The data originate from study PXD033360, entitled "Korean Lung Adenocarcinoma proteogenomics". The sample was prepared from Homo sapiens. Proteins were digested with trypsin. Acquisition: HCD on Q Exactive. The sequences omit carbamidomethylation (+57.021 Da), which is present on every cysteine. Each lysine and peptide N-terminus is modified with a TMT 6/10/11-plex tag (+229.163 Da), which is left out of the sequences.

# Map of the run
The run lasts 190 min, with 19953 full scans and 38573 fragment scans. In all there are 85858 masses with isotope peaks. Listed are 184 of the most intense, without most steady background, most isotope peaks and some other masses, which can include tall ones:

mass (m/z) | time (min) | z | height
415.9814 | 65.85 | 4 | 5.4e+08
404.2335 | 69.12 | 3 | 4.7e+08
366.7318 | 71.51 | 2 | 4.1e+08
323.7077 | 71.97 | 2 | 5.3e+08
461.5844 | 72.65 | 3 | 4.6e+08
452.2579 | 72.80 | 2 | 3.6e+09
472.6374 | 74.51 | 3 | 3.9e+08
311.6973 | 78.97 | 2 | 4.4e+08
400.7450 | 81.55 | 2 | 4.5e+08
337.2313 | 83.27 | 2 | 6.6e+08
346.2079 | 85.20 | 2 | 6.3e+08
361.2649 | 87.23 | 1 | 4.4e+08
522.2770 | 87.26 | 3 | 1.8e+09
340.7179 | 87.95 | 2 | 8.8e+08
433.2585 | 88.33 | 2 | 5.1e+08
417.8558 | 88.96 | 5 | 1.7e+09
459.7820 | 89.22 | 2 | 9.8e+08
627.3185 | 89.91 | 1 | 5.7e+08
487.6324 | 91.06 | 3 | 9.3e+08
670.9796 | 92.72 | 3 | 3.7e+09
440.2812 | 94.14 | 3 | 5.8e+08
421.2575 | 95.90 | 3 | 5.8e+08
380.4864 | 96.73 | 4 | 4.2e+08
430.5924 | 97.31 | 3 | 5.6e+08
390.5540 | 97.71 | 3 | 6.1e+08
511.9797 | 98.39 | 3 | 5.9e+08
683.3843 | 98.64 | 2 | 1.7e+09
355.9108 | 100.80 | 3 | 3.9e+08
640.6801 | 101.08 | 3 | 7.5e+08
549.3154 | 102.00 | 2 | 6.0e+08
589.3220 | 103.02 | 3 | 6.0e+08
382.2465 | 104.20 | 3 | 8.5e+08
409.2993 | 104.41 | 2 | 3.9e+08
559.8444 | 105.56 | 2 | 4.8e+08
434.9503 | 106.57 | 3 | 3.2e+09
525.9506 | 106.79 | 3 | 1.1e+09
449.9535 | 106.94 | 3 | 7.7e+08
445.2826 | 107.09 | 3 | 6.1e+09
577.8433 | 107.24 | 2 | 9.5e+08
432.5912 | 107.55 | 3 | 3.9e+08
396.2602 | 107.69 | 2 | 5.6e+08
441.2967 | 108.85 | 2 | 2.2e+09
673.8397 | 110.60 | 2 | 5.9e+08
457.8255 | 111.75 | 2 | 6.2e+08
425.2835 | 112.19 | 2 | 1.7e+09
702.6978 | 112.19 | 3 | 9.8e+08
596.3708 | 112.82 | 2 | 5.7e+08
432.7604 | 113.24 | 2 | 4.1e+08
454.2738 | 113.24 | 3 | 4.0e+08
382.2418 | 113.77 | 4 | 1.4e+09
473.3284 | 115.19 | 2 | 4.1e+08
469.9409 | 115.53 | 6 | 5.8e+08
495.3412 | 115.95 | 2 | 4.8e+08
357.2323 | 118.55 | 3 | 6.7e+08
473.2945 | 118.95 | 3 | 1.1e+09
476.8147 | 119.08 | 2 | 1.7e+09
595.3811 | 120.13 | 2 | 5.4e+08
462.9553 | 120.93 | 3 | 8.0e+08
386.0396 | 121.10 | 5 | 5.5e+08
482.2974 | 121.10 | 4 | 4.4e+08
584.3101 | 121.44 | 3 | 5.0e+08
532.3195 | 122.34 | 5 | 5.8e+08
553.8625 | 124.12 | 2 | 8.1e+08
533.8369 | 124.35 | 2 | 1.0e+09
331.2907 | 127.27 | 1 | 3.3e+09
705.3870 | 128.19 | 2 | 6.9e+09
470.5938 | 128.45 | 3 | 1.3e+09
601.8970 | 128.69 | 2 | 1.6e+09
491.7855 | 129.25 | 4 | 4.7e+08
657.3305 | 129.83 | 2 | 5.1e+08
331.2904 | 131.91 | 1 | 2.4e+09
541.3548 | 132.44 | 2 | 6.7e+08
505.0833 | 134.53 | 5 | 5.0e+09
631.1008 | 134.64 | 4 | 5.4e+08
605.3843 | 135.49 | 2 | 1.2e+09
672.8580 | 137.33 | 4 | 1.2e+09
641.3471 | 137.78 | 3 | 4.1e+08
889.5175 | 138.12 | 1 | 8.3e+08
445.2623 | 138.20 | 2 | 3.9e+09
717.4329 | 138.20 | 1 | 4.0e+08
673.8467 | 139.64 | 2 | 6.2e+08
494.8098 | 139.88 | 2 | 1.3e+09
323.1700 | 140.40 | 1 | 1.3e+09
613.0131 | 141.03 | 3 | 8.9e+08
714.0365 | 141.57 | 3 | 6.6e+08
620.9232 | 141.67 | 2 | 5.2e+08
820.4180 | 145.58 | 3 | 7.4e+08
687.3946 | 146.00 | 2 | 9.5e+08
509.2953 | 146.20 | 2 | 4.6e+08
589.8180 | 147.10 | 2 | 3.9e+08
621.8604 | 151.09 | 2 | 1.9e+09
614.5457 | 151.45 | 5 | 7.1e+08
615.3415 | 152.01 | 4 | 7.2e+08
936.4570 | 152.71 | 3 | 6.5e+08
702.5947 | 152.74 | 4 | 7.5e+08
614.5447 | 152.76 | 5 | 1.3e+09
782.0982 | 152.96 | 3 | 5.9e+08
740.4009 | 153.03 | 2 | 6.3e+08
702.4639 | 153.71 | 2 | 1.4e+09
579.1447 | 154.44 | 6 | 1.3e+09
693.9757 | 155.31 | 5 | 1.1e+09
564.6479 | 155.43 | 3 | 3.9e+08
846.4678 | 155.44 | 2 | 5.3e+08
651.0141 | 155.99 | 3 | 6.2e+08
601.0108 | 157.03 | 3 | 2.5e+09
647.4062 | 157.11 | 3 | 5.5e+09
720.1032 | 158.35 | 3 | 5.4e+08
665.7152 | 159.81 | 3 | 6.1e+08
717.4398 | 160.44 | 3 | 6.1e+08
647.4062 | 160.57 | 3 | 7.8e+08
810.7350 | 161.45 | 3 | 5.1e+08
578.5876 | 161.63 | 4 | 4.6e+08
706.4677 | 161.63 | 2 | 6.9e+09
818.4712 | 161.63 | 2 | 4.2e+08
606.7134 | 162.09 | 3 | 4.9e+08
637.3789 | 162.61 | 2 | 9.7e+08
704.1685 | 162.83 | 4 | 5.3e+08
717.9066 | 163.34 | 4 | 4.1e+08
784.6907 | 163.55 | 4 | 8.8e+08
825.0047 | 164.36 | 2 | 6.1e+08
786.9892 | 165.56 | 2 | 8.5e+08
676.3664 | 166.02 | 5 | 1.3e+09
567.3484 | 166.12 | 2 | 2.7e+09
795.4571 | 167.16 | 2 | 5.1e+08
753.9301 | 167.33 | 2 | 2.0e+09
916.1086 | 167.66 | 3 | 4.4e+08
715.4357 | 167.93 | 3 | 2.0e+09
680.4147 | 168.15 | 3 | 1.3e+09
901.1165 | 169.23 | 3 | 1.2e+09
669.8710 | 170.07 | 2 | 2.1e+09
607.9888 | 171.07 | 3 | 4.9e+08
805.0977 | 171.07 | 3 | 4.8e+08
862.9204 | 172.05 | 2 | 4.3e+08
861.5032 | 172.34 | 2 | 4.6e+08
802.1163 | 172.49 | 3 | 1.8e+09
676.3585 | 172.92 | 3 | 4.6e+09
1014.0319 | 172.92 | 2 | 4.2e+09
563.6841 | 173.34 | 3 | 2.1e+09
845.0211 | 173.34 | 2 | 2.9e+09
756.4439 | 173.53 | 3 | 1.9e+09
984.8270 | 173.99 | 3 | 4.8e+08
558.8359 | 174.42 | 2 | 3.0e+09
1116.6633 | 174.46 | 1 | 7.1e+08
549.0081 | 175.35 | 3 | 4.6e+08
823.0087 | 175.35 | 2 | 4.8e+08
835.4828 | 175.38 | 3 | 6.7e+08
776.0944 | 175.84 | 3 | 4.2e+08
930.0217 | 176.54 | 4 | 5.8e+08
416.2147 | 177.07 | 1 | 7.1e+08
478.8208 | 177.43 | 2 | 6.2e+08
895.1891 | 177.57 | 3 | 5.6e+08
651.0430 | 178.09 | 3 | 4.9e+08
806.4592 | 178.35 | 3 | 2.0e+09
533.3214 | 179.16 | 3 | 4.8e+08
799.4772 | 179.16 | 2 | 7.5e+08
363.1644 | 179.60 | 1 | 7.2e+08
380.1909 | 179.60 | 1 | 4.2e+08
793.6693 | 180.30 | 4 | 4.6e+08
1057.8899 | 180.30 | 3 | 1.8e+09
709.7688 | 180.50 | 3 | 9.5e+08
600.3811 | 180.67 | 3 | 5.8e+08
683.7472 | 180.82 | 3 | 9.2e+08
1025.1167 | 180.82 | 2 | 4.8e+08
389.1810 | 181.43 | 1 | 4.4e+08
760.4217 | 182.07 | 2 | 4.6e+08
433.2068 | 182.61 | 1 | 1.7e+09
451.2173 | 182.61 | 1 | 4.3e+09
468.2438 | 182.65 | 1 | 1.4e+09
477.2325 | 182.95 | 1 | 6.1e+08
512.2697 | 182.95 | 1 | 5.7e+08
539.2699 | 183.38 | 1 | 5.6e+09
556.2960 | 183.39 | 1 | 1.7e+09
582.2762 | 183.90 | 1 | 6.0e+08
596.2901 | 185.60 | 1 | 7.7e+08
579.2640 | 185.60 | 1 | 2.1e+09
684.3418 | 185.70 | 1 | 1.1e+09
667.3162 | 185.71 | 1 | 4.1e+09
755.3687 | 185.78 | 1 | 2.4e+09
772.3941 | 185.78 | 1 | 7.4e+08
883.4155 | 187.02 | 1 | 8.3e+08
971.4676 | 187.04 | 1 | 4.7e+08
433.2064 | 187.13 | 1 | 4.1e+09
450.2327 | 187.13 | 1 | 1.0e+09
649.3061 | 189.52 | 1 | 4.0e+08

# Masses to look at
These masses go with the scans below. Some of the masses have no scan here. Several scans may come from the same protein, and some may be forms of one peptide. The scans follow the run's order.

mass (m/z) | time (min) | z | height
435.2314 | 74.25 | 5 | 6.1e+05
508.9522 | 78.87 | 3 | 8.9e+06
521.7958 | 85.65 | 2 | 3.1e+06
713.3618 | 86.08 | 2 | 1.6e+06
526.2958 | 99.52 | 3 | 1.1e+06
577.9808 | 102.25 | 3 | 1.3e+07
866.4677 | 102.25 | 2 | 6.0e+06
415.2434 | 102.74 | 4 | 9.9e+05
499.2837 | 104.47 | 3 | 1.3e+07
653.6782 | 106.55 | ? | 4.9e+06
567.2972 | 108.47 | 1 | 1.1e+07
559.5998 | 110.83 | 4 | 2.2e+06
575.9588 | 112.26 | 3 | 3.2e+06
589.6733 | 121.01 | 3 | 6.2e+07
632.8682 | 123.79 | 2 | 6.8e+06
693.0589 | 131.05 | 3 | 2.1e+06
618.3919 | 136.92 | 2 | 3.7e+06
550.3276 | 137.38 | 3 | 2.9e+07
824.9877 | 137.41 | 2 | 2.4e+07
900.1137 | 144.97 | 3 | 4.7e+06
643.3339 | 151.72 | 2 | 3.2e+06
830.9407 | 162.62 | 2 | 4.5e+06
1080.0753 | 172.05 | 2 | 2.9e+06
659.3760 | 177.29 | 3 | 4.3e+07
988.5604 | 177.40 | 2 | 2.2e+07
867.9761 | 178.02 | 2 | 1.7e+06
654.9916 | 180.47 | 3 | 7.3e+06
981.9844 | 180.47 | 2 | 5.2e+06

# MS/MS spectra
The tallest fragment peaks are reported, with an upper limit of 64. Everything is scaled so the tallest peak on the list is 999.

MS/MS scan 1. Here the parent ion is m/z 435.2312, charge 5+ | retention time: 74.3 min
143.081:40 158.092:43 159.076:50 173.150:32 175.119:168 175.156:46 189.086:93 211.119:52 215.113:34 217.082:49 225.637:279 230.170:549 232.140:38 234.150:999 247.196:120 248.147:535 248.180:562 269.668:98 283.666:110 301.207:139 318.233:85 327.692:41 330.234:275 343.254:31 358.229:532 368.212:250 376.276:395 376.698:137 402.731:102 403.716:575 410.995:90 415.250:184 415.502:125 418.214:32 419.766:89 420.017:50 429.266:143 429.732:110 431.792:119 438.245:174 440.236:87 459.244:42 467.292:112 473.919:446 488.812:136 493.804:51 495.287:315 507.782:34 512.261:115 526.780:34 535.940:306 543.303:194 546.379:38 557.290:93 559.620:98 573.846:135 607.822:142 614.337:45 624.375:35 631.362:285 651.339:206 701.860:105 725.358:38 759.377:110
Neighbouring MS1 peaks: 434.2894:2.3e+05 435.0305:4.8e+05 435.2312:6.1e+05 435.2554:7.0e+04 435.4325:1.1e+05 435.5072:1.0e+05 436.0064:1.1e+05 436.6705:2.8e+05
Assignments: 230.170 (tag ion), 248.147 (b2++), 358.229 (b1), 473.919 (y13+++), 495.287 (b2), 535.940 (y15+++), 631.362 (y6), 330.234 (a1), 368.212 (y10+++), 651.339 (y12-NH3++), 543.303 (y10-NH3++), 438.245 (y8++), 175.119 (y1), 607.822 (y11-NH3++), 376.698 (b5++), 512.261 (y14+++), 467.292 (a2), 759.377 (y14-NH3++), 283.666 (b3++), 429.732 (y8-NH3++), 701.860 (y13-NH3++), 559.620 (y16+++), 189.086 (TS internal), 440.236 (y12+++), 217.082 (DT internal), 614.337 (y6-NH3), 158.092 (y1-NH3), 143.081 (AA internal), 232.140 (y2), 507.782 (y9-NH3++), 215.113 (y2-NH3), 418.214 (b6-H2O++)
Sequence: QHAADTSEARPFRGSVGR at M+1 (near certain)
Protein: SPATS2-like protein (SPATS2L, Q9NUQ6)

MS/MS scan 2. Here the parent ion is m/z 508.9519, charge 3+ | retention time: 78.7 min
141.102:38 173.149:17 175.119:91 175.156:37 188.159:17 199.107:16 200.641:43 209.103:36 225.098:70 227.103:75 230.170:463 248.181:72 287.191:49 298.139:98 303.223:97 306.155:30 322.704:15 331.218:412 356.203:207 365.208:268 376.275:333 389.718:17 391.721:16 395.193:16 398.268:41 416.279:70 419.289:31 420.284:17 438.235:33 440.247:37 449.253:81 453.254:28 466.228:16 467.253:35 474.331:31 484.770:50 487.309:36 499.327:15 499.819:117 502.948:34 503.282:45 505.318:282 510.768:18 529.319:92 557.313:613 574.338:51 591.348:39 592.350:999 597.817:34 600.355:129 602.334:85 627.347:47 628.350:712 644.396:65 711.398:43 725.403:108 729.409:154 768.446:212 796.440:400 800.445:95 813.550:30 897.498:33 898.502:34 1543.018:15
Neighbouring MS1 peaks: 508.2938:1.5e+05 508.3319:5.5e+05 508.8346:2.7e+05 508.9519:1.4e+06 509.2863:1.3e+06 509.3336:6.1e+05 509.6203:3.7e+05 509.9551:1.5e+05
Assignments: 592.350 (y3), 628.350 (b4), 557.313 (b3), 230.170 (tag ion), 331.218 (b1), 796.440 (b6), 376.275 (y1), 505.318 (y2), 365.208 (y4++), 768.446 (a6), 356.203 (y4-H2O++), 729.409 (y4), 600.355 (a4), 725.403 (b5), 298.139 (PEA internal), 303.223 (a1), 800.445 (y5), 529.319 (a3), 449.253 (y6++), 227.103 (PE internal), 225.098 (HS internal), 574.338 (y3-H2O), 484.770 (y7++), 503.282 (parent-NH3+++), 711.398 (y4-H2O), 440.247 (y6-H2O++), 209.103 (AH internal), 487.309 (y2-H2O), 467.253 (b7++), 502.948 (parent-H2O+++), 898.502 (y6 iso1), 597.817 (y9++), 897.498 (y6), 306.155 (PAH internal), 510.768 (b8++), 395.193 (PEAP internal), 391.721 (y5-H2O++), 466.228 (PEAPA internal), 199.107 (PE-CO internal)
Sequence: TPEAPAHSEK (near certain)
Protein: SPATS2-like protein (SPATS2L, Q9NUQ6)

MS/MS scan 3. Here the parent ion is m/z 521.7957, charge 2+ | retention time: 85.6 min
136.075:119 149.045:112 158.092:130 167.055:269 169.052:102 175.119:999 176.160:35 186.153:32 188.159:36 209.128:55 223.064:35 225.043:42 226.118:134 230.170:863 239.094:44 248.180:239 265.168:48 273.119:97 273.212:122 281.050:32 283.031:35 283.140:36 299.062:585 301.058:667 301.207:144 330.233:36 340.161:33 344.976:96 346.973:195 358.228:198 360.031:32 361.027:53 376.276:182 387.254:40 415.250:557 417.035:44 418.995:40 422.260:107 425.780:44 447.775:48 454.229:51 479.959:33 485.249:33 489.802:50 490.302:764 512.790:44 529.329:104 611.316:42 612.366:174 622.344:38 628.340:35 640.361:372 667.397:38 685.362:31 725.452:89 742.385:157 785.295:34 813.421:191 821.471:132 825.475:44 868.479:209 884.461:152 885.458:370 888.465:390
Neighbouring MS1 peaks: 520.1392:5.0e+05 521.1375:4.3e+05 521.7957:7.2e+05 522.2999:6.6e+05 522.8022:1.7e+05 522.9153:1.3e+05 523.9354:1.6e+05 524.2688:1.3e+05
Assignments: 175.119 (y1), 230.170 (tag ion), 415.250 (b3), 640.361 (b5), 868.479 (b7), 358.228 (b2), 612.366 (a5), 742.385 (y7), 301.207 (b1), 158.092 (y1-NH3), 273.212 (a1), 273.119 (y2-NH3), 454.229 (PQLD internal), 512.790 (parent-H2O++), 611.316 (y5-NH3), 387.254 (a3), 330.233 (a2), 283.140 (GPQ internal), 628.340 (y5), 340.161 (GGPQ internal), 685.362 (y6)
Sequence: AGGPQLDR (near certain)
Protein: Mitotic deacetylase-associated SANT domain protein (MIDEAS, Q6PJG2)

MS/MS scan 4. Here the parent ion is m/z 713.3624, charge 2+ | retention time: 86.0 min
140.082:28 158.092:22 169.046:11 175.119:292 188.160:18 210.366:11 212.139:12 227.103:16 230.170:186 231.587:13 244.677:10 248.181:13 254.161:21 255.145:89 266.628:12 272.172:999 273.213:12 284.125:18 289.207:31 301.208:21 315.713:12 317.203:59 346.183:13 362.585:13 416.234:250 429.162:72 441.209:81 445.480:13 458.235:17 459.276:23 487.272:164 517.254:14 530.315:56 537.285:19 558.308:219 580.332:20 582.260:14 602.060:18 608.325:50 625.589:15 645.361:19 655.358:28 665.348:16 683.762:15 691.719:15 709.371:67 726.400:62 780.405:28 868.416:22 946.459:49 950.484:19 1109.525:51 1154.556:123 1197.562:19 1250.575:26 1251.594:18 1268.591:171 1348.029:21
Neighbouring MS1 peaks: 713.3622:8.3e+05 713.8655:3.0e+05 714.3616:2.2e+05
Assignments: 272.172 (y2), 175.119 (y1), 416.234 (b2), 558.308 (b4), 230.170 (tag ion), 487.272 (b3), 1154.556 (b10), 255.145 (y2-NH3), 429.162 (PESD internal), 726.400 (b6), 530.315 (a4), 655.358 (b5), 459.276 (a3), 158.092 (y1-NH3), 868.416 (y8), 254.161 (y2-H2O), 301.208 (b1), 1251.594 (b11), 227.103 (PE internal), 273.213 (a1)
Sequence: ADAAPAPESDPR (near certain)
Protein: Diacylglycerol kinase theta (DGKQ, P52824)

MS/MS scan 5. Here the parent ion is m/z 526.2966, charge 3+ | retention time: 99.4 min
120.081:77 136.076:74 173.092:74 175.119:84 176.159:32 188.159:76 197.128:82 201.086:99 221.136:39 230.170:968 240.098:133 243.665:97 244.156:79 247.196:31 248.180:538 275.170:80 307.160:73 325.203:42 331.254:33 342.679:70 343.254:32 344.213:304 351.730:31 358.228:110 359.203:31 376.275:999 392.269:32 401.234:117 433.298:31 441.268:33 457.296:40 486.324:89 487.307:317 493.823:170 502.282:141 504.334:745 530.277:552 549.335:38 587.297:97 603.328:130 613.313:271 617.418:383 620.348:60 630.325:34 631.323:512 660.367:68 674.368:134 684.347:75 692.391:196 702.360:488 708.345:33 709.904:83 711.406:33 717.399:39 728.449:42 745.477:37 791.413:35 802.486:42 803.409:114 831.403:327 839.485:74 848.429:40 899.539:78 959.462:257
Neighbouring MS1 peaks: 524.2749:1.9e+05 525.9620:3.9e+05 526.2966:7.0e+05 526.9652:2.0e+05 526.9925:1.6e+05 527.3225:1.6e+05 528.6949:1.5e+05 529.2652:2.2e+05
Assignments: 376.275 (y1), 230.170 (tag ion), 504.334 (y2), 530.277 (b3), 631.323 (b4), 702.360 (b5), 617.418 (y3), 831.403 (b6), 487.307 (y2-NH3), 344.213 (b1), 613.313 (b4-H2O), 959.462 (b7), 502.282 (a3), 674.368 (a5), 603.328 (a4), 401.234 (b2), 803.409 (a6), 201.086 (AE internal), 486.324 (y2-H2O), 244.156 (y2-NH3++), 684.347 (b5-H2O), 173.092 (TA internal), 728.449 (y4-NH3), 745.477 (y4)
Sequence: NGETAEQLQK at M+1 (near certain)
Protein: Protein mono-ADP-ribosyltransferase PARP4 (PARP4, Q9UKK3)

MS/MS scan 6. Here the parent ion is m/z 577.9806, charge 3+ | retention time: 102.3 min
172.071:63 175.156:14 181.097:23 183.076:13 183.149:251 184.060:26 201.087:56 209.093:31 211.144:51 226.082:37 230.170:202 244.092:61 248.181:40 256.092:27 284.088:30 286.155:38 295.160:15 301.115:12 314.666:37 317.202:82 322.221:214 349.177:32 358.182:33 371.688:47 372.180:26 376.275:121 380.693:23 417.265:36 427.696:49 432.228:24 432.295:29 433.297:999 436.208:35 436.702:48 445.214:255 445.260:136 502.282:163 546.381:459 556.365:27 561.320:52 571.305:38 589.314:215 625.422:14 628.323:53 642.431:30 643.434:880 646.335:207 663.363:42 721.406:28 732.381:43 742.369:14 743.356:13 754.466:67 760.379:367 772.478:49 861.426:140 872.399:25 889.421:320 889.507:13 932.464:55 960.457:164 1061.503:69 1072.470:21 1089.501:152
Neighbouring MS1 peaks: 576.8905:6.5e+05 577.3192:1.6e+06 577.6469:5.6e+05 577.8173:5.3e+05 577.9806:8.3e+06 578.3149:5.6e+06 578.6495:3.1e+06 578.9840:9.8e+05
Assignments: 433.297 (y2), 643.434 (y4), 546.381 (y3), 760.379 (b6), 889.421 (b7), 183.149 (PL-CO internal), 589.314 (b4), 322.221 (y4++), 646.335 (b5), 230.170 (tag ion), 960.457 (b8), 502.282 (b3), 1089.501 (b9), 861.426 (a7), 445.260 (b2), 376.275 (y1), 317.202 (b1), 1061.503 (a9), 754.466 (y5-H2O), 172.071 (GN internal), 244.092 (NE internal), 201.087 (EA internal), 932.464 (a8), 628.323 (b5-H2O), 561.320 (a4), 211.144 (PL internal), 772.478 (y5), 732.381 (a6), 571.305 (b4-H2O), 226.082 (NE-H2O internal), 417.265 (a2), 872.399 (b7-NH3), 1072.470 (b9-NH3), 625.422 (y4-H2O), 742.369 (b6-H2O), 183.076 (EA-H2O internal), 743.356 (b6-NH3), 301.115 (GNE internal)
Sequence: SQGSGNEAEPLGK (near certain)
Protein: SPATS2-like protein (SPATS2L, Q9NUQ6)

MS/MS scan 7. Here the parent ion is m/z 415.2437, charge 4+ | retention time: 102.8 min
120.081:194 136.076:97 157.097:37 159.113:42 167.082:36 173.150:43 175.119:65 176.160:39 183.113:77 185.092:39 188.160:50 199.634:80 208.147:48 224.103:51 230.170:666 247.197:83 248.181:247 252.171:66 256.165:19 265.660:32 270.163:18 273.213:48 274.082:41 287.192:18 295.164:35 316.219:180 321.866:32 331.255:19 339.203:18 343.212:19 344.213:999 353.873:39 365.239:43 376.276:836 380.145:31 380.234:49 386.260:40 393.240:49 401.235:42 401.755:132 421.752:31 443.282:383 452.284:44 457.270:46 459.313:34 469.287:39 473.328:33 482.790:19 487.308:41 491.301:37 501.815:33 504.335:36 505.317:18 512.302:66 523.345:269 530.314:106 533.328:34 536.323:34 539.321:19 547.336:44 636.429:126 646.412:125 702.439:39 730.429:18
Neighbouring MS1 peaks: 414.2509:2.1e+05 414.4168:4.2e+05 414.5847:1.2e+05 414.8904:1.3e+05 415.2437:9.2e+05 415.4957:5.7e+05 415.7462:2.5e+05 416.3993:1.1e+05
Assignments: no assignments
Sequence: unknown

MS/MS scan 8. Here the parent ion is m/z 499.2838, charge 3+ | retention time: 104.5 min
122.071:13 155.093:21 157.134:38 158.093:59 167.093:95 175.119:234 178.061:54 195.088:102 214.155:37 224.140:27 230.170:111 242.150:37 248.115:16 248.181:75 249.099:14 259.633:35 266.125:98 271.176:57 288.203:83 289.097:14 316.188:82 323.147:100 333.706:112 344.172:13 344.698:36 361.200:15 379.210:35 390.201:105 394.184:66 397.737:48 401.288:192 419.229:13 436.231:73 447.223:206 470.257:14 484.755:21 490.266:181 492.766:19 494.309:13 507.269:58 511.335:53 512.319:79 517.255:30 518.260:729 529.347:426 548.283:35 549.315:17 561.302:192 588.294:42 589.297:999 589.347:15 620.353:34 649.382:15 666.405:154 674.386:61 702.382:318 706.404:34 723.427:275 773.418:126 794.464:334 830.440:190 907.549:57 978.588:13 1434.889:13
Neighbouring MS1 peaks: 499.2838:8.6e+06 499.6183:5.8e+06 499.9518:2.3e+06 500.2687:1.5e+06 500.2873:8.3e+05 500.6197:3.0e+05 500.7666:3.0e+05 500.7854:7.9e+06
Assignments: 589.297 (b4), 518.260 (b3), 529.347 (y4), 794.464 (y7), 702.382 (b5), 723.427 (y6), 175.119 (y1), 447.223 (b2), 401.288 (y3), 561.302 (a4), 830.440 (b7), 490.266 (a3), 666.405 (y5), 773.418 (b6), 333.706 (y5++), 230.170 (tag ion), 390.201 (b1), 195.088 (GH internal), 323.147 (GHQ internal), 266.125 (HQ internal), 167.093 (GH-CO internal), 288.203 (y2), 512.319 (y4-NH3), 436.231 (GHQL internal), 394.184 (AGHQ internal), 674.386 (a5), 158.093 (y1-NH3), 271.176 (y2-NH3), 907.549 (y8), 511.335 (y4-H2O), 397.737 (y7++), 242.150 (QL internal), 214.155 (QL-CO internal), 548.283 (b9++), 379.210 (HQL internal), 706.404 (y6-NH3), 649.382 (y5-NH3), 978.588 (y9), 419.229 (a2)
Sequence: CGAALAGHQLIR (near certain)
Protein: DNA-dependent protein kinase catalytic subunit (PRKDC, P78527)

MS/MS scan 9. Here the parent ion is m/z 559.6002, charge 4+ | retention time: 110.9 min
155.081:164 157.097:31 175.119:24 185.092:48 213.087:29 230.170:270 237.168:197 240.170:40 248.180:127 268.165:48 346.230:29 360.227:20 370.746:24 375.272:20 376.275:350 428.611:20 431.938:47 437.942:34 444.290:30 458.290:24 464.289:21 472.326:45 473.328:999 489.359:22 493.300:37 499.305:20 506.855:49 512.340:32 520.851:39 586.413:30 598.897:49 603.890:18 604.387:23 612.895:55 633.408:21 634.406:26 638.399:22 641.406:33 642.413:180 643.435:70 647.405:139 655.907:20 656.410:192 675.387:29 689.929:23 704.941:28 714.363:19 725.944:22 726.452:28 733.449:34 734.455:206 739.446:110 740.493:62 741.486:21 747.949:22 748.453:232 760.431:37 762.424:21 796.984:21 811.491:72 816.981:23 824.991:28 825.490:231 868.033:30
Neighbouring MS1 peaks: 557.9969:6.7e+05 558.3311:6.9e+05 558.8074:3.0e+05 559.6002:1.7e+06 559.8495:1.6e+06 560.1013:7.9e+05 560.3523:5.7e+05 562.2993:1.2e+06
Assignments: 473.328 (y2), 376.275 (y1), 230.170 (tag ion), 748.453 (b10++), 825.490 (b12++), 237.168 (y2++), 656.410 (b8++), 155.081 (PG internal), 647.405 (b8-H2O++), 739.446 (b10-H2O++), 643.435 (y4), 740.493 (y5), 612.895 (b7++), 268.165 (PGL internal), 185.092 (PS internal), 520.851 (b5++), 437.942 (b8+++), 512.340 (b5-NH3++), 157.097 (PS-CO internal), 586.413 (y3), 704.941 (b9++), 370.746 (y5++), 604.387 (b7-NH3++), 816.981 (b12-NH3++), 796.984 (b11++), 499.305 (b10+++), 603.890 (b7-H2O++)
Sequence: KRPSLPSSPSPGLPK (near certain)
Protein: Transforming growth factor beta-1-induced transcript 1 protein (TGFB1I1, O43294)

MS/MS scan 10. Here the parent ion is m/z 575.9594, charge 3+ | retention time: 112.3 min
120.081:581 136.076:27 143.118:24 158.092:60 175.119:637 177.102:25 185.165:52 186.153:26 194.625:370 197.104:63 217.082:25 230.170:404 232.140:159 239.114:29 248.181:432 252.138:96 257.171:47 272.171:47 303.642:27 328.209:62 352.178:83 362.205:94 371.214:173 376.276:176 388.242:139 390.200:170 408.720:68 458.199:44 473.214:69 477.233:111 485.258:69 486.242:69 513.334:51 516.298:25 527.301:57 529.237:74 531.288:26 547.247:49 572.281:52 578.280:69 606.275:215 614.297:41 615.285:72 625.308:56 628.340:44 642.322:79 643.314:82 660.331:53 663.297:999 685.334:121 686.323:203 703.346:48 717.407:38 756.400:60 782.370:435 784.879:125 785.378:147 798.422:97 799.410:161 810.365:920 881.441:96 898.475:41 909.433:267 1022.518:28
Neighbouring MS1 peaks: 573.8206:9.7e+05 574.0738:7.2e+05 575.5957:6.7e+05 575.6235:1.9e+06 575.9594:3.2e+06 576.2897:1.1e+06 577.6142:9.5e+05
Assignments: 663.297 (b4), 810.365 (b5), 175.119 (y1), 120.081 (imm. F), 782.370 (a5), 230.170 (tag ion), 194.625 (y3++), 909.433 (b6), 606.275 (b3), 686.323 (y6-NH3), 371.214 (y3-NH3), 390.200 (b1), 799.410 (y7-NH3), 388.242 (y3), 685.334 (y6-H2O), 477.233 (b2), 798.422 (y7-H2O), 881.441 (a6), 252.138 (y4++), 362.205 (a1), 352.178 (y6++), 615.285 (y5-NH3), 578.280 (a3), 485.258 (y4-H2O), 486.242 (y4-NH3), 408.720 (y7++), 158.092 (y1-NH3), 703.346 (y6), 458.199 (EDGR internal), 898.475 (y8-NH3), 614.297 (y5-H2O), 1022.518 (b7), 217.082 (SE internal)
Sequence: CSEGFVLAEDGRR at M+1 (near certain)
Protein: Matrilin-2 (MATN2, O00339)

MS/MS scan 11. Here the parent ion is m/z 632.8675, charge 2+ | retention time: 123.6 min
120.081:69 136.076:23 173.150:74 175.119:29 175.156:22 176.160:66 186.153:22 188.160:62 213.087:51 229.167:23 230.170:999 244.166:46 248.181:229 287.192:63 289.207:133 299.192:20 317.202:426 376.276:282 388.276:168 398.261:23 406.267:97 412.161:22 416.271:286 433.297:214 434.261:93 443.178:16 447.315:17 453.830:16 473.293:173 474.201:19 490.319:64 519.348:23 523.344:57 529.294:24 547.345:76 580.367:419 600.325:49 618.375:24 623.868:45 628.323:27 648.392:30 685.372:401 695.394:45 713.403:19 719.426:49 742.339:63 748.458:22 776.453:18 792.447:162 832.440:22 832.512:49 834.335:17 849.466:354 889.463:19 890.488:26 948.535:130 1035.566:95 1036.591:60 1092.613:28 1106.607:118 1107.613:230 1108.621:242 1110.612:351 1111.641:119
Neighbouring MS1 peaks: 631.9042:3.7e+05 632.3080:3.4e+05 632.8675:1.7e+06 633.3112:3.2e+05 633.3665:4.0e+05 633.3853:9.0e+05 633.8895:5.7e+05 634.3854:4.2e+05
Assignments: 230.170 (tag ion), 317.202 (b1), 580.367 (y3), 685.372 (b5), 849.466 (y6), 416.271 (b2), 376.276 (y1), 433.297 (y2), 473.293 (b3), 388.276 (a2), 792.447 (y5), 289.207 (a1), 948.535 (y7), 120.081 (imm. F), 213.087 (PD internal), 623.868 (parent-H2O++), 695.394 (y4), 398.261 (b2-H2O), 832.440 (b6), 889.463 (b7)
Sequence: SVGPDFGK (near certain)
Protein: DNA-dependent protein kinase catalytic subunit (PRKDC, P78527)
Probably mixed in: GFLTQNK, charge 2, m/z 633.38; its peaks: 434.261 (b2), 490.319 (y2), 547.345 (b3), 618.375 (y3), 648.392 (b4), 719.426 (y4), 776.453 (b5), 832.512 (y5), 890.488 (b6)

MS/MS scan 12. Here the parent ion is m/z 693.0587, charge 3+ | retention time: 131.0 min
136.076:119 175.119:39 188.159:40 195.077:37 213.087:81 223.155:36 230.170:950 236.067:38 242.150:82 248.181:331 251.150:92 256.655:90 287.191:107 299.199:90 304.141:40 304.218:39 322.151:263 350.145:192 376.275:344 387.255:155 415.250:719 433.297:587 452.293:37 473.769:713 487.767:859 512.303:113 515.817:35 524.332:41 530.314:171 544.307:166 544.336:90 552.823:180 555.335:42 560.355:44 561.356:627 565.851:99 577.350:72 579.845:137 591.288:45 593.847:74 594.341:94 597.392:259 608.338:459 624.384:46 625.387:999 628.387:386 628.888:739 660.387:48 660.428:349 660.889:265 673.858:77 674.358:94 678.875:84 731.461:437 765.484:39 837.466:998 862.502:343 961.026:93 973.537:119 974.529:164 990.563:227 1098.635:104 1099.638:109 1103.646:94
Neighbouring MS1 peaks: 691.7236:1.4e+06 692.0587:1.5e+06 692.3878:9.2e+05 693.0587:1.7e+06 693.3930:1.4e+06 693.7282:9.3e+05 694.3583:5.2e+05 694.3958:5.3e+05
Assignments: 625.387 (b4), 837.466 (b6), 230.170 (tag ion), 487.767 (b7++), 415.250 (b2), 561.356 (y3), 433.297 (y2), 608.338 (b9++), 731.461 (y5), 660.428 (y4), 376.275 (y1), 862.502 (y6), 597.392 (a4), 990.563 (y7), 350.145 (PDH internal), 544.307 (b8++), 974.529 (b7), 387.255 (a2), 973.537 (y7-NH3), 512.303 (b3), 287.191 (b1), 1103.646 (y8), 674.358 (b10++ iso1), 251.150 (HL internal), 242.150 (LQ internal), 213.087 (PD internal), 673.858 (b10++), 591.288 (PDHLQ internal), 223.155 (HL-CO internal)
Sequence: GQPLPDHLQMAVQGK (near certain)
Protein: SWI/SNF-related matrix-associated actin-dependent regulator of chromatin subfamily A member 4 (SMARCA4, P51532)

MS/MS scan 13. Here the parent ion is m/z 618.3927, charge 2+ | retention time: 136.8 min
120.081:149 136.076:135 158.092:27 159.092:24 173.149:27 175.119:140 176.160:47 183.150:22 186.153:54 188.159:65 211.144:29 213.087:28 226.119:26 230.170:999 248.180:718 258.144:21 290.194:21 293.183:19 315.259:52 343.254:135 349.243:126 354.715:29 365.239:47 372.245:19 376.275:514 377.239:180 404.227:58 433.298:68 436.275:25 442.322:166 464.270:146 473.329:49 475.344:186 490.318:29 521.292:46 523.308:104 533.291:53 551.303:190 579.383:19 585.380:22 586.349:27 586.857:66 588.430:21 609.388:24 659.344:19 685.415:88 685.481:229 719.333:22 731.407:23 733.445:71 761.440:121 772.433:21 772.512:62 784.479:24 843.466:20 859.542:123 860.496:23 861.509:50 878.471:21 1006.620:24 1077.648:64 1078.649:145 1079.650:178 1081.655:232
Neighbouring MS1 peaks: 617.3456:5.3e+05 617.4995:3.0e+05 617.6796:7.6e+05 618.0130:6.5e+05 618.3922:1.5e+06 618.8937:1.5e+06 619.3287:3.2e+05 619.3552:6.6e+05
Assignments: 230.170 (tag ion), 376.275 (y1), 685.481 (y4), 551.303 (b3), 475.344 (y2), 377.239 (b1), 120.081 (imm. F), 464.270 (b2), 349.243 (a1), 859.542 (y6), 761.440 (b5), 523.308 (a3), 733.445 (a5), 772.512 (y5), 533.291 (b3-H2O), 436.275 (a2), 609.388 (parent-H2O++), 588.430 (y3)
Sequence: FSSPIVK (near certain)
Protein: Nuclear pore complex protein Nup153 (NUP153, P49790)

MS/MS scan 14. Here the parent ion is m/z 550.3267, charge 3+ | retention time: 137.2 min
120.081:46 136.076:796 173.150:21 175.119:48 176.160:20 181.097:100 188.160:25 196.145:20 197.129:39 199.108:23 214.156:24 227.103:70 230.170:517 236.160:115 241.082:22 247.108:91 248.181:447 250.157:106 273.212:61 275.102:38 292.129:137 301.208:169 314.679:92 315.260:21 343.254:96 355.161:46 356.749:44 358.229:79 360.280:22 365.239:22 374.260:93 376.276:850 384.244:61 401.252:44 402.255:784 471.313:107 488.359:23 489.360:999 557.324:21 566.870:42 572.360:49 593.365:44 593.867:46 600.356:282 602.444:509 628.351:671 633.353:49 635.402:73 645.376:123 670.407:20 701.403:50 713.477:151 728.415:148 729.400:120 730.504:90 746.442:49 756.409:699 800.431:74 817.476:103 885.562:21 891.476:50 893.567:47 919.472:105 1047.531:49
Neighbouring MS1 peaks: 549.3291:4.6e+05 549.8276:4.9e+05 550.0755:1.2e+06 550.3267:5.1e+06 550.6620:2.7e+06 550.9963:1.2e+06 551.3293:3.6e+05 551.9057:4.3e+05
Assignments: 489.360 (y2), 376.276 (y1), 136.076 (imm. Y), 402.255 (b2), 756.409 (b5), 628.351 (b4), 230.170 (tag ion), 602.444 (y3), 600.356 (a4), 301.208 (b1), 713.477 (y4-NH3), 728.415 (a5), 292.129 (QY internal), 471.313 (a3), 919.472 (b6), 181.097 (TP-H2O internal), 374.260 (a2), 730.504 (y4), 227.103 (PE internal), 384.244 (b2-H2O), 273.212 (a1), 891.476 (a6), 1047.531 (b7), 893.567 (y5), 355.161 (PEQ internal), 199.108 (TP internal)
Sequence: ATPEQYQILK (near certain)
Protein: Farnesyl pyrophosphate synthase (FDPS, P14324)

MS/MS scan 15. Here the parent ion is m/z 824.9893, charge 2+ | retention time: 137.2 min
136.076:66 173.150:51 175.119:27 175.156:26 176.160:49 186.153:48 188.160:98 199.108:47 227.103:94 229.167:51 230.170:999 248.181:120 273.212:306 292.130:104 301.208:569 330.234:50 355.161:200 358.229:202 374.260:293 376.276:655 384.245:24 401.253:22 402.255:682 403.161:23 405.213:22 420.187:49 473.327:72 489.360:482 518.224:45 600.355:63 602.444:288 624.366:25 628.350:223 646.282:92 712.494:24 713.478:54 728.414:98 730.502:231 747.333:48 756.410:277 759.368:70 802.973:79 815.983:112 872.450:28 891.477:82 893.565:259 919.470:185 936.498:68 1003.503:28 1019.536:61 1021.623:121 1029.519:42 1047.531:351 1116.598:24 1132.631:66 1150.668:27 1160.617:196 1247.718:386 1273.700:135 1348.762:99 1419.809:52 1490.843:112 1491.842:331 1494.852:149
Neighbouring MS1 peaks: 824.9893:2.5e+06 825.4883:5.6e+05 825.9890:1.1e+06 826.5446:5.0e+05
The same neutral mass as scan 14, in a different charge state and at about the same time. The peaks in common include scan 14's b5, b6, b7, y1, y2, y3, y4 and y5.
Assignments: 230.170 (tag ion), 402.255 (b2), 376.276 (y1), 301.208 (b1), 489.360 (y2), 1247.718 (y8), 1047.531 (b7), 273.212 (a1), 374.260 (a2), 602.444 (y3), 756.410 (b5), 893.565 (y5), 730.502 (y4), 628.350 (b4), 355.161 (PEQ internal), 1160.617 (b8), 919.470 (b6), 1273.700 (b9), 1021.623 (y6), 815.983 (parent-H2O++), 292.130 (QY internal), 1348.762 (y9), 728.414 (a5), 227.103 (PE internal), 646.282 (PEQYQ internal), 891.477 (a6), 759.368 (PEQYQI internal), 136.076 (imm. Y), 600.355 (a4), 1019.536 (a7), 713.478 (y4-NH3), 420.187 (QYQ internal), 199.108 (TP internal), 518.224 (PEQY internal), 1029.519 (b7-H2O), 1150.668 (y7), 624.366 (y8++), 712.494 (y4-H2O), 384.245 (b2-H2O), 405.213 (YQI internal)
Sequence: ATPEQYQILK (near certain)
Protein: Farnesyl pyrophosphate synthase (FDPS, P14324)

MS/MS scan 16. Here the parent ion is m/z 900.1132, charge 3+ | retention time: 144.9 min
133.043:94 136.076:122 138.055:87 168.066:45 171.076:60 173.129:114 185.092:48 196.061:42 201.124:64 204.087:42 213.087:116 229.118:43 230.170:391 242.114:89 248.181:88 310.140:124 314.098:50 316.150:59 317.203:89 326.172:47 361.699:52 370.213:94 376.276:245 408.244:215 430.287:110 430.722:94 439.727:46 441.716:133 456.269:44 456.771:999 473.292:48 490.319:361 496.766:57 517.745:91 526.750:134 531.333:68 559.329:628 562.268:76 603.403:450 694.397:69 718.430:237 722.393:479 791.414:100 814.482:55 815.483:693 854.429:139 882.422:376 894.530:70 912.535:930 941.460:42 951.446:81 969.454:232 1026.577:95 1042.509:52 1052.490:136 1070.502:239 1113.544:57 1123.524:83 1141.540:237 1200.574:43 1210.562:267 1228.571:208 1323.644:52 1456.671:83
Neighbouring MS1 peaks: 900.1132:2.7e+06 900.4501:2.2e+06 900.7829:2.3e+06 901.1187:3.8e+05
Assignments: 456.771 (y6++), 912.535 (y6), 815.483 (y5), 559.329 (b3), 722.393 (b4), 603.403 (y3), 230.170 (tag ion), 882.422 (b5), 490.319 (y2), 1210.562 (b9-H2O), 376.276 (y1), 1070.502 (b7), 718.430 (y4), 1141.540 (b8), 969.454 (b6), 408.244 (y5++), 1228.571 (b9), 854.429 (a5), 1052.490 (b7-H2O), 310.140 (PPD internal), 136.076 (imm. Y), 213.087 (PD internal), 173.129 (SI-CO internal), 430.287 (b2), 1026.577 (y7), 133.043 (imm. C(cam)), 317.203 (b1), 1123.524 (b8-H2O), 1456.671 (b11), 951.446 (b6-H2O), 894.530 (y6-H2O), 694.397 (a4), 531.333 (a3), 201.124 (SI internal), 316.150 (SID internal), 1113.544 (a8), 1323.644 (b10-H2O), 1042.509 (a7), 473.292 (y2-NH3), 185.092 (PD-CO internal), 326.172 (PDL internal), 229.118 (ID internal), 1200.574 (a9), 941.460 (a6)
Sequence: SLEYCSTASIDSENPPDLNK (near certain)
Protein: DNA-dependent protein kinase catalytic subunit (PRKDC, P78527)

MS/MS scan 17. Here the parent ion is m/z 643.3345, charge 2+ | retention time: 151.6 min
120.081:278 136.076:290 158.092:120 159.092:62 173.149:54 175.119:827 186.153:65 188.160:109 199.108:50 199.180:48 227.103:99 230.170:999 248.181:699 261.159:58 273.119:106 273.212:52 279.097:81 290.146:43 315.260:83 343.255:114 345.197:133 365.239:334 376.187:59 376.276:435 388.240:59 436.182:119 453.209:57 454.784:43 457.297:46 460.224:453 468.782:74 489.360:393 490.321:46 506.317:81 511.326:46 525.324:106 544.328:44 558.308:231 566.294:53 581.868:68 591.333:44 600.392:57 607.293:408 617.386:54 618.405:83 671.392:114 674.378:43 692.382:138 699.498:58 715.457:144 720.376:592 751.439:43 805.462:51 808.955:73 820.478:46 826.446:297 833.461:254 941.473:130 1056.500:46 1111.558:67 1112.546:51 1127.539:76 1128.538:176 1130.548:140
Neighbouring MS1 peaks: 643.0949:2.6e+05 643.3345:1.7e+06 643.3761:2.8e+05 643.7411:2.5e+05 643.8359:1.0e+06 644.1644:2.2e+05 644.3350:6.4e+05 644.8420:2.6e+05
Assignments: 230.170 (tag ion), 175.119 (y1), 720.376 (b4), 460.224 (b2), 607.293 (b3), 826.446 (y6), 136.076 (imm. Y), 120.081 (imm. F), 833.461 (b5), 692.382 (a4), 345.197 (b1), 941.473 (y7), 158.092 (y1-NH3), 436.182 (y3-NH3), 273.119 (y2-NH3), 279.097 (YD internal), 1111.558 (b7), 376.187 (DFL internal), 261.159 (FL internal), 453.209 (y3), 566.294 (y4), 805.462 (a5), 290.146 (y2)
Sequence: DDFLIYDR (near certain)
Protein: Selenoprotein P (SELENOP, P49908)

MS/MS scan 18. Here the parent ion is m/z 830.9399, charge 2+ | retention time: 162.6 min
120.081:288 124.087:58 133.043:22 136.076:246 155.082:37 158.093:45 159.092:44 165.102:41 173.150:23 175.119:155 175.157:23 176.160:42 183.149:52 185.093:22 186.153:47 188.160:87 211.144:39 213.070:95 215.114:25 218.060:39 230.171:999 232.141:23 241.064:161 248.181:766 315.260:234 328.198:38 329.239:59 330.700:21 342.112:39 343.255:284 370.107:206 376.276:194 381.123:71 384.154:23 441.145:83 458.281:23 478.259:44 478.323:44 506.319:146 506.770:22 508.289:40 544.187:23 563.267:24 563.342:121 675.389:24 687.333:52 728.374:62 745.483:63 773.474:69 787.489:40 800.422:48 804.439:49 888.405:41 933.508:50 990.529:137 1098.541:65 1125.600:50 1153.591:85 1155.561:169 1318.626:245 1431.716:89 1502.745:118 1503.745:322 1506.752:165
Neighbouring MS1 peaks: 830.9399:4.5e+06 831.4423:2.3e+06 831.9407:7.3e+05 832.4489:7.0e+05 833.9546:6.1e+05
Assignments: 230.171 (tag ion), 343.255 (b1), 136.076 (imm. Y), 1318.626 (y11), 315.260 (a1), 1155.561 (y10), 175.119 (y1), 506.319 (b2), 990.529 (b7), 563.342 (b3), 1153.591 (b8), 381.123 (CGY internal), 773.474 (b5), 1098.541 (y9), 745.483 (a5), 728.374 (y6), 1125.600 (a8), 933.508 (b6), 158.093 (y1-NH3), 478.323 (a2), 888.405 (y7), 508.289 (y4), 328.198 (y3-NH3), 215.114 (y2-NH3), 544.187 (CGYY internal), 384.154 (GYY internal), 232.141 (y2), 133.043 (imm. C(cam))
Sequence: LYGPLCGYYLGR (near certain)
Protein: Thromboxane-A synthase (TBXAS1, P24557)

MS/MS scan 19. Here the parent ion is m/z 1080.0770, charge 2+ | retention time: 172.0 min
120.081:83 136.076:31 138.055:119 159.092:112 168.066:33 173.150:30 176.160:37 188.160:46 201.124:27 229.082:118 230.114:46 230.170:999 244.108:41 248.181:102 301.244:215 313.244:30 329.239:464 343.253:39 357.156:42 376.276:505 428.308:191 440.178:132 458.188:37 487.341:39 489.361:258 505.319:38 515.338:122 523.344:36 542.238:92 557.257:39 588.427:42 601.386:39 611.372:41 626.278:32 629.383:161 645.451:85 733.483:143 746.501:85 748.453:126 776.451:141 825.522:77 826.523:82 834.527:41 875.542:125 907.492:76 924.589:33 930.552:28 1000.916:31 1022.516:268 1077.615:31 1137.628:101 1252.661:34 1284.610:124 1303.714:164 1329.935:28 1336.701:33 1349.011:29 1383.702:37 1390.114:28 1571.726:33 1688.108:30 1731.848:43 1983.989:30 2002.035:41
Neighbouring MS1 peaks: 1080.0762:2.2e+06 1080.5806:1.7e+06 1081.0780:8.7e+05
Assignments: 230.170 (tag ion), 376.276 (y1), 329.239 (b1), 1022.516 (b7), 489.361 (y2), 301.244 (a1), 428.308 (b2), 629.383 (b4), 776.451 (b5), 748.453 (a5), 875.542 (y6), 1284.610 (b9), 515.338 (b3), 1137.628 (y8), 746.501 (y5), 645.451 (y4), 120.081 (imm. F), 907.492 (b6), 1731.848 (y13), 588.427 (y3), 611.372 (b4-H2O), 487.341 (a3), 601.386 (a4), 1383.702 (y10), 1252.661 (y9), 1571.726 (b12)
Sequence: VVSNFMDFDETGVLK (near certain)
Protein: Cytosolic 5'-nucleotidase 3A (NT5C3A, Q9H0P0)

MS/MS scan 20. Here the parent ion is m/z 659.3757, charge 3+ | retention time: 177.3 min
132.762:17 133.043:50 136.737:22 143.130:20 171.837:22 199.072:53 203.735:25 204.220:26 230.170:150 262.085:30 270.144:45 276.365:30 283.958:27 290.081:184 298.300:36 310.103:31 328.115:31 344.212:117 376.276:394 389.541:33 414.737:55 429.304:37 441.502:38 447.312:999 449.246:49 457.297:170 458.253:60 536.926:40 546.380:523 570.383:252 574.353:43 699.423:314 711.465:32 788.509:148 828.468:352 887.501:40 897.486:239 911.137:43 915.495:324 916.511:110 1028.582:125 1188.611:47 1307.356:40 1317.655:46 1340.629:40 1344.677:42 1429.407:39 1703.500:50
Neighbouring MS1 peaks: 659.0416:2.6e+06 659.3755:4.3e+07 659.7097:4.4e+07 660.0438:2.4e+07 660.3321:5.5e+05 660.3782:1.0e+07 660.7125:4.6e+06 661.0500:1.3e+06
Assignments: 447.312 (y2), 546.380 (y3), 376.276 (y1), 828.468 (b5), 915.495 (b6), 699.423 (b4), 570.383 (b3), 897.486 (b6-H2O), 290.081 (CE internal), 457.297 (b2), 230.170 (tag ion), 788.509 (y5), 1028.582 (b7), 344.212 (b1), 133.043 (imm. C(cam)), 1188.611 (b8), 1317.655 (b9), 887.501 (a6), 429.304 (a2), 262.085 (CE-CO internal)
Sequence: NILEESLCELVAK (near certain)
Protein: DNA-dependent protein kinase catalytic subunit (PRKDC, P78527)

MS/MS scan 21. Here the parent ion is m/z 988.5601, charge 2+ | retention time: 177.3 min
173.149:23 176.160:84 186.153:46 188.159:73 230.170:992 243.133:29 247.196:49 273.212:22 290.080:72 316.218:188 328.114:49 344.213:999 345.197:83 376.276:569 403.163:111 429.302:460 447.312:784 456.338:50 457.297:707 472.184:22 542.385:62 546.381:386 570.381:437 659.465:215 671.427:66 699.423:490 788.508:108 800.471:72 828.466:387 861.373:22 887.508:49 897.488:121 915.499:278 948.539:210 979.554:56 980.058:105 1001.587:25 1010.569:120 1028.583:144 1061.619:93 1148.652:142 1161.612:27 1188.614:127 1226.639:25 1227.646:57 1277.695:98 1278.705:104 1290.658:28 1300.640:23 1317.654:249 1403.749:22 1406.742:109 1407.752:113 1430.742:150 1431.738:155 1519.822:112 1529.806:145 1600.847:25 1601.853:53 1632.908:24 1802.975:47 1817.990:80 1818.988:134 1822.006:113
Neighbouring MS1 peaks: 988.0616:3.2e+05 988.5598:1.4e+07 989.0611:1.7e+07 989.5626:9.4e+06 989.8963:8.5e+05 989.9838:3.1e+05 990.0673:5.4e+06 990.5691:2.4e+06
Same neutral mass as scan 20, at another charge and at about the same time. The peaks in common include that scan's b6, b7, b8, b9, y1, y2, y3 and y5.
Assignments: 344.213 (b1), 230.170 (tag ion), 447.312 (y2), 457.297 (b2), 376.276 (y1), 699.423 (b4), 429.302 (a2), 570.381 (b3), 828.466 (b5), 546.381 (y3), 915.499 (b6), 1317.654 (b9), 659.465 (y4), 948.539 (y6), 316.218 (a1), 1431.738 (b10 iso1), 1430.742 (b10), 1529.806 (b11), 1028.583 (b7), 1148.652 (y8), 1188.614 (b8), 897.488 (b6-H2O), 1010.569 (b7-H2O), 1407.752 (y10 iso1), 1519.822 (y11), 403.163 (LCE internal), 1406.742 (y10), 788.508 (y5), 980.058 (parent-H2O++ iso1), 1278.705 (y9 iso1), 1277.695 (y9), 1061.619 (y7), 800.471 (a5), 290.080 (CE internal), 671.427 (a4), 542.385 (a3), 979.554 (parent-H2O++), 887.508 (a6), 243.133 (LE internal), 1600.847 (b12), 1632.908 (y12), 1300.640 (b9-NH3)
Sequence: NILEESLCELVAK (near certain)
Protein: DNA-dependent protein kinase catalytic subunit (PRKDC, P78527)

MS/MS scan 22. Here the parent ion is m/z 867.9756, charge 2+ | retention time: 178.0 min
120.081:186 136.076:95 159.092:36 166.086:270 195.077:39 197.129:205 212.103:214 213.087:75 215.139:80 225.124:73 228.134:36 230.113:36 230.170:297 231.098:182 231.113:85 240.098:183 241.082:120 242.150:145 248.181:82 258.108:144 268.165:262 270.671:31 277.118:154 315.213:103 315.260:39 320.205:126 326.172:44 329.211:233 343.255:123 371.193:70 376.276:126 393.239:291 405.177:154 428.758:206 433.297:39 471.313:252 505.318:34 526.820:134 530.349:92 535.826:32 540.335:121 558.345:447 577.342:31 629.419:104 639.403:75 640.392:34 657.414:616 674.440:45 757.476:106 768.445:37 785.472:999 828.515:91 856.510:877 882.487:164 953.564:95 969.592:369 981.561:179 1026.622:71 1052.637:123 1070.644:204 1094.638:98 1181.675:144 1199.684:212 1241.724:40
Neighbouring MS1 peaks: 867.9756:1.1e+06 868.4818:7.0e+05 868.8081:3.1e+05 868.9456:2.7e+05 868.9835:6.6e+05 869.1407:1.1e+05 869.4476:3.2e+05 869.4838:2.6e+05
Assignments: 785.472 (b5), 856.510 (b6), 657.414 (b4), 558.345 (b3), 969.592 (b7), 230.170 (tag ion), 166.086 (y1), 471.313 (b2), 1199.684 (b9), 197.129 (LT-H2O internal), 1070.644 (b8), 120.081 (imm. F), 240.098 (QE-H2O internal), 231.098 (TE internal), 277.118 (y2-H2O), 405.177 (y3-H2O), 242.150 (IQ internal), 258.108 (QE internal), 1181.675 (b9-H2O), 1052.637 (b8-H2O), 343.255 (b1), 540.335 (b3-H2O), 757.476 (a5), 629.419 (a4), 530.349 (a3), 828.515 (a6), 215.139 (LT internal), 639.403 (b4-H2O), 213.087 (TE-H2O internal), 371.193 (EIQ internal), 315.260 (a1), 768.445 (b5-NH3), 230.113 (QE-CO internal), 228.134 (VQ internal), 640.392 (b4-NH3)
Sequence: LQSVQALTEIQEF (near certain)
Protein: DNA-dependent protein kinase catalytic subunit (PRKDC, P78527)

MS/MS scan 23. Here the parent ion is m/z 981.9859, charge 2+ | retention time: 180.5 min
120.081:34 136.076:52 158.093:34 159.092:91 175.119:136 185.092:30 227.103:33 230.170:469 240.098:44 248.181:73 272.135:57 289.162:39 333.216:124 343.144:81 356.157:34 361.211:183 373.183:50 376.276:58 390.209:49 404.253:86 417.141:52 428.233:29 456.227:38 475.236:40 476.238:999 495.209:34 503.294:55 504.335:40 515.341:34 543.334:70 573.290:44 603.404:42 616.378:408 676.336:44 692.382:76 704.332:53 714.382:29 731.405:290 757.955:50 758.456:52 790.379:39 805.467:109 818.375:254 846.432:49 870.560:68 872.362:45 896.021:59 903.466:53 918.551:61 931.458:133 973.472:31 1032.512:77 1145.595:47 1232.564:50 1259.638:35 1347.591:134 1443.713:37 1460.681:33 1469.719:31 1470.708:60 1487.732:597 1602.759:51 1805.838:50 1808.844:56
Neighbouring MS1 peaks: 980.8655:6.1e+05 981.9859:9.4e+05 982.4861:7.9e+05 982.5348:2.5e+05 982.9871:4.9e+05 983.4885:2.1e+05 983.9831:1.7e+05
Assignments: 476.238 (b2), 1487.732 (y12), 230.170 (tag ion), 616.378 (y5), 731.405 (y6), 818.375 (b5), 361.211 (b1), 175.119 (y1), 1347.591 (b9), 931.458 (b6), 333.216 (a1), 159.092 (imm. W), 343.144 (PMN internal), 1032.512 (y8), 1470.708 (y12-NH3), 272.135 (y2-NH3), 503.294 (y4), 903.466 (a6), 704.332 (b4), 417.141 (WDD internal), 1602.759 (y13), 1232.564 (b8), 373.183 (y3-NH3), 390.209 (y3), 846.432 (y7), 1145.595 (y9), 573.290 (b3), 676.336 (a4), 289.162 (y2), 790.379 (a5), 456.227 (PMNI internal), 1259.638 (y10), 158.093 (y1-NH3), 1460.681 (b10), 973.472 (parent-NH3++), 1469.719 (y12-H2O), 714.382 (y6-NH3)
Sequence: MDPMNIWDDIITNR (near certain)
Protein: DNA-dependent protein kinase catalytic subunit (PRKDC, P78527)

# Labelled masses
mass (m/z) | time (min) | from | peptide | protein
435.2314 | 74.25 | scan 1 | QHAADTSEARPFRGSVGR at M+1 | SPATS2L
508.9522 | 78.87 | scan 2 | TPEAPAHSEK | SPATS2L
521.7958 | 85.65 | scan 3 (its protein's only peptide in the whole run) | AGGPQLDR | MIDEAS (rests on one peptide)
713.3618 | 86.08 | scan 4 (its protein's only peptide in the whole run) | ADAAPAPESDPR | DGKQ (rests on one peptide)
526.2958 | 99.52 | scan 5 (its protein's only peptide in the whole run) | NGETAEQLQK at M+1 | PARP4 (rests on one peptide)
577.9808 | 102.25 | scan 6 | SQGSGNEAEPLGK | SPATS2L
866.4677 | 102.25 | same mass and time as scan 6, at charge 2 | SQGSGNEAEPLGK | SPATS2L
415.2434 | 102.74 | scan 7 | unlabelled | -
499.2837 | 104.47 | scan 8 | CGAALAGHQLIR | PRKDC
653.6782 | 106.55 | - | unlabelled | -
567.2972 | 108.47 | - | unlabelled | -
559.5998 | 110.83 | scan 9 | KRPSLPSSPSPGLPK | TGFB1I1
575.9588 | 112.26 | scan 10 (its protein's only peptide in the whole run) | CSEGFVLAEDGRR at M+1 | MATN2 (rests on one peptide)
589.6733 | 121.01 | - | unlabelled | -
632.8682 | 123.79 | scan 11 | SVGPDFGK | PRKDC
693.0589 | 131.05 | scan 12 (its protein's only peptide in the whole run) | GQPLPDHLQMAVQGK | SMARCA4 (rests on one peptide)
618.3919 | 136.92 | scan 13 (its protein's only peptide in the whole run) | FSSPIVK | NUP153 (rests on one peptide)
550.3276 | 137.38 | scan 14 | ATPEQYQILK | FDPS
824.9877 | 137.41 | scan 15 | ATPEQYQILK | FDPS
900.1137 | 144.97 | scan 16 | SLEYCSTASIDSENPPDLNK | PRKDC
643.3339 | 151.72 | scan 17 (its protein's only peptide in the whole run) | DDFLIYDR | SELENOP (rests on one peptide)
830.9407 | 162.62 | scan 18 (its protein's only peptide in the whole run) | LYGPLCGYYLGR | TBXAS1 (rests on one peptide)
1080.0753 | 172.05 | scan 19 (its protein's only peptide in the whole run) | VVSNFMDFDETGVLK | NT5C3A (rests on one peptide)
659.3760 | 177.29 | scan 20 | NILEESLCELVAK | PRKDC
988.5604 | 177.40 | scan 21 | NILEESLCELVAK | PRKDC
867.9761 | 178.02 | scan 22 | LQSVQALTEIQEF | PRKDC
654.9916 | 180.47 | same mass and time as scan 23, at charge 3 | MDPMNIWDDIITNR | PRKDC
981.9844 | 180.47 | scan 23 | MDPMNIWDDIITNR | PRKDC

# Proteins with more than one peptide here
- Scans 1, 2 and 6: 3 peptides of SPATS2-like protein (SPATS2L, Q9NUQ6). These scans cover residues 452-464, 498-507 and 512-529 of its 558 residues.
- Scans 8, 11, 16, 20, 21, 22 and 23: 6 peptides of DNA-dependent protein kinase catalytic subunit (PRKDC, P78527). These scans cover residues 25-36, 2335-2347, 2695-2702, 3010-3029, 3129-3141 and 3173-3186 of its 4128 residues.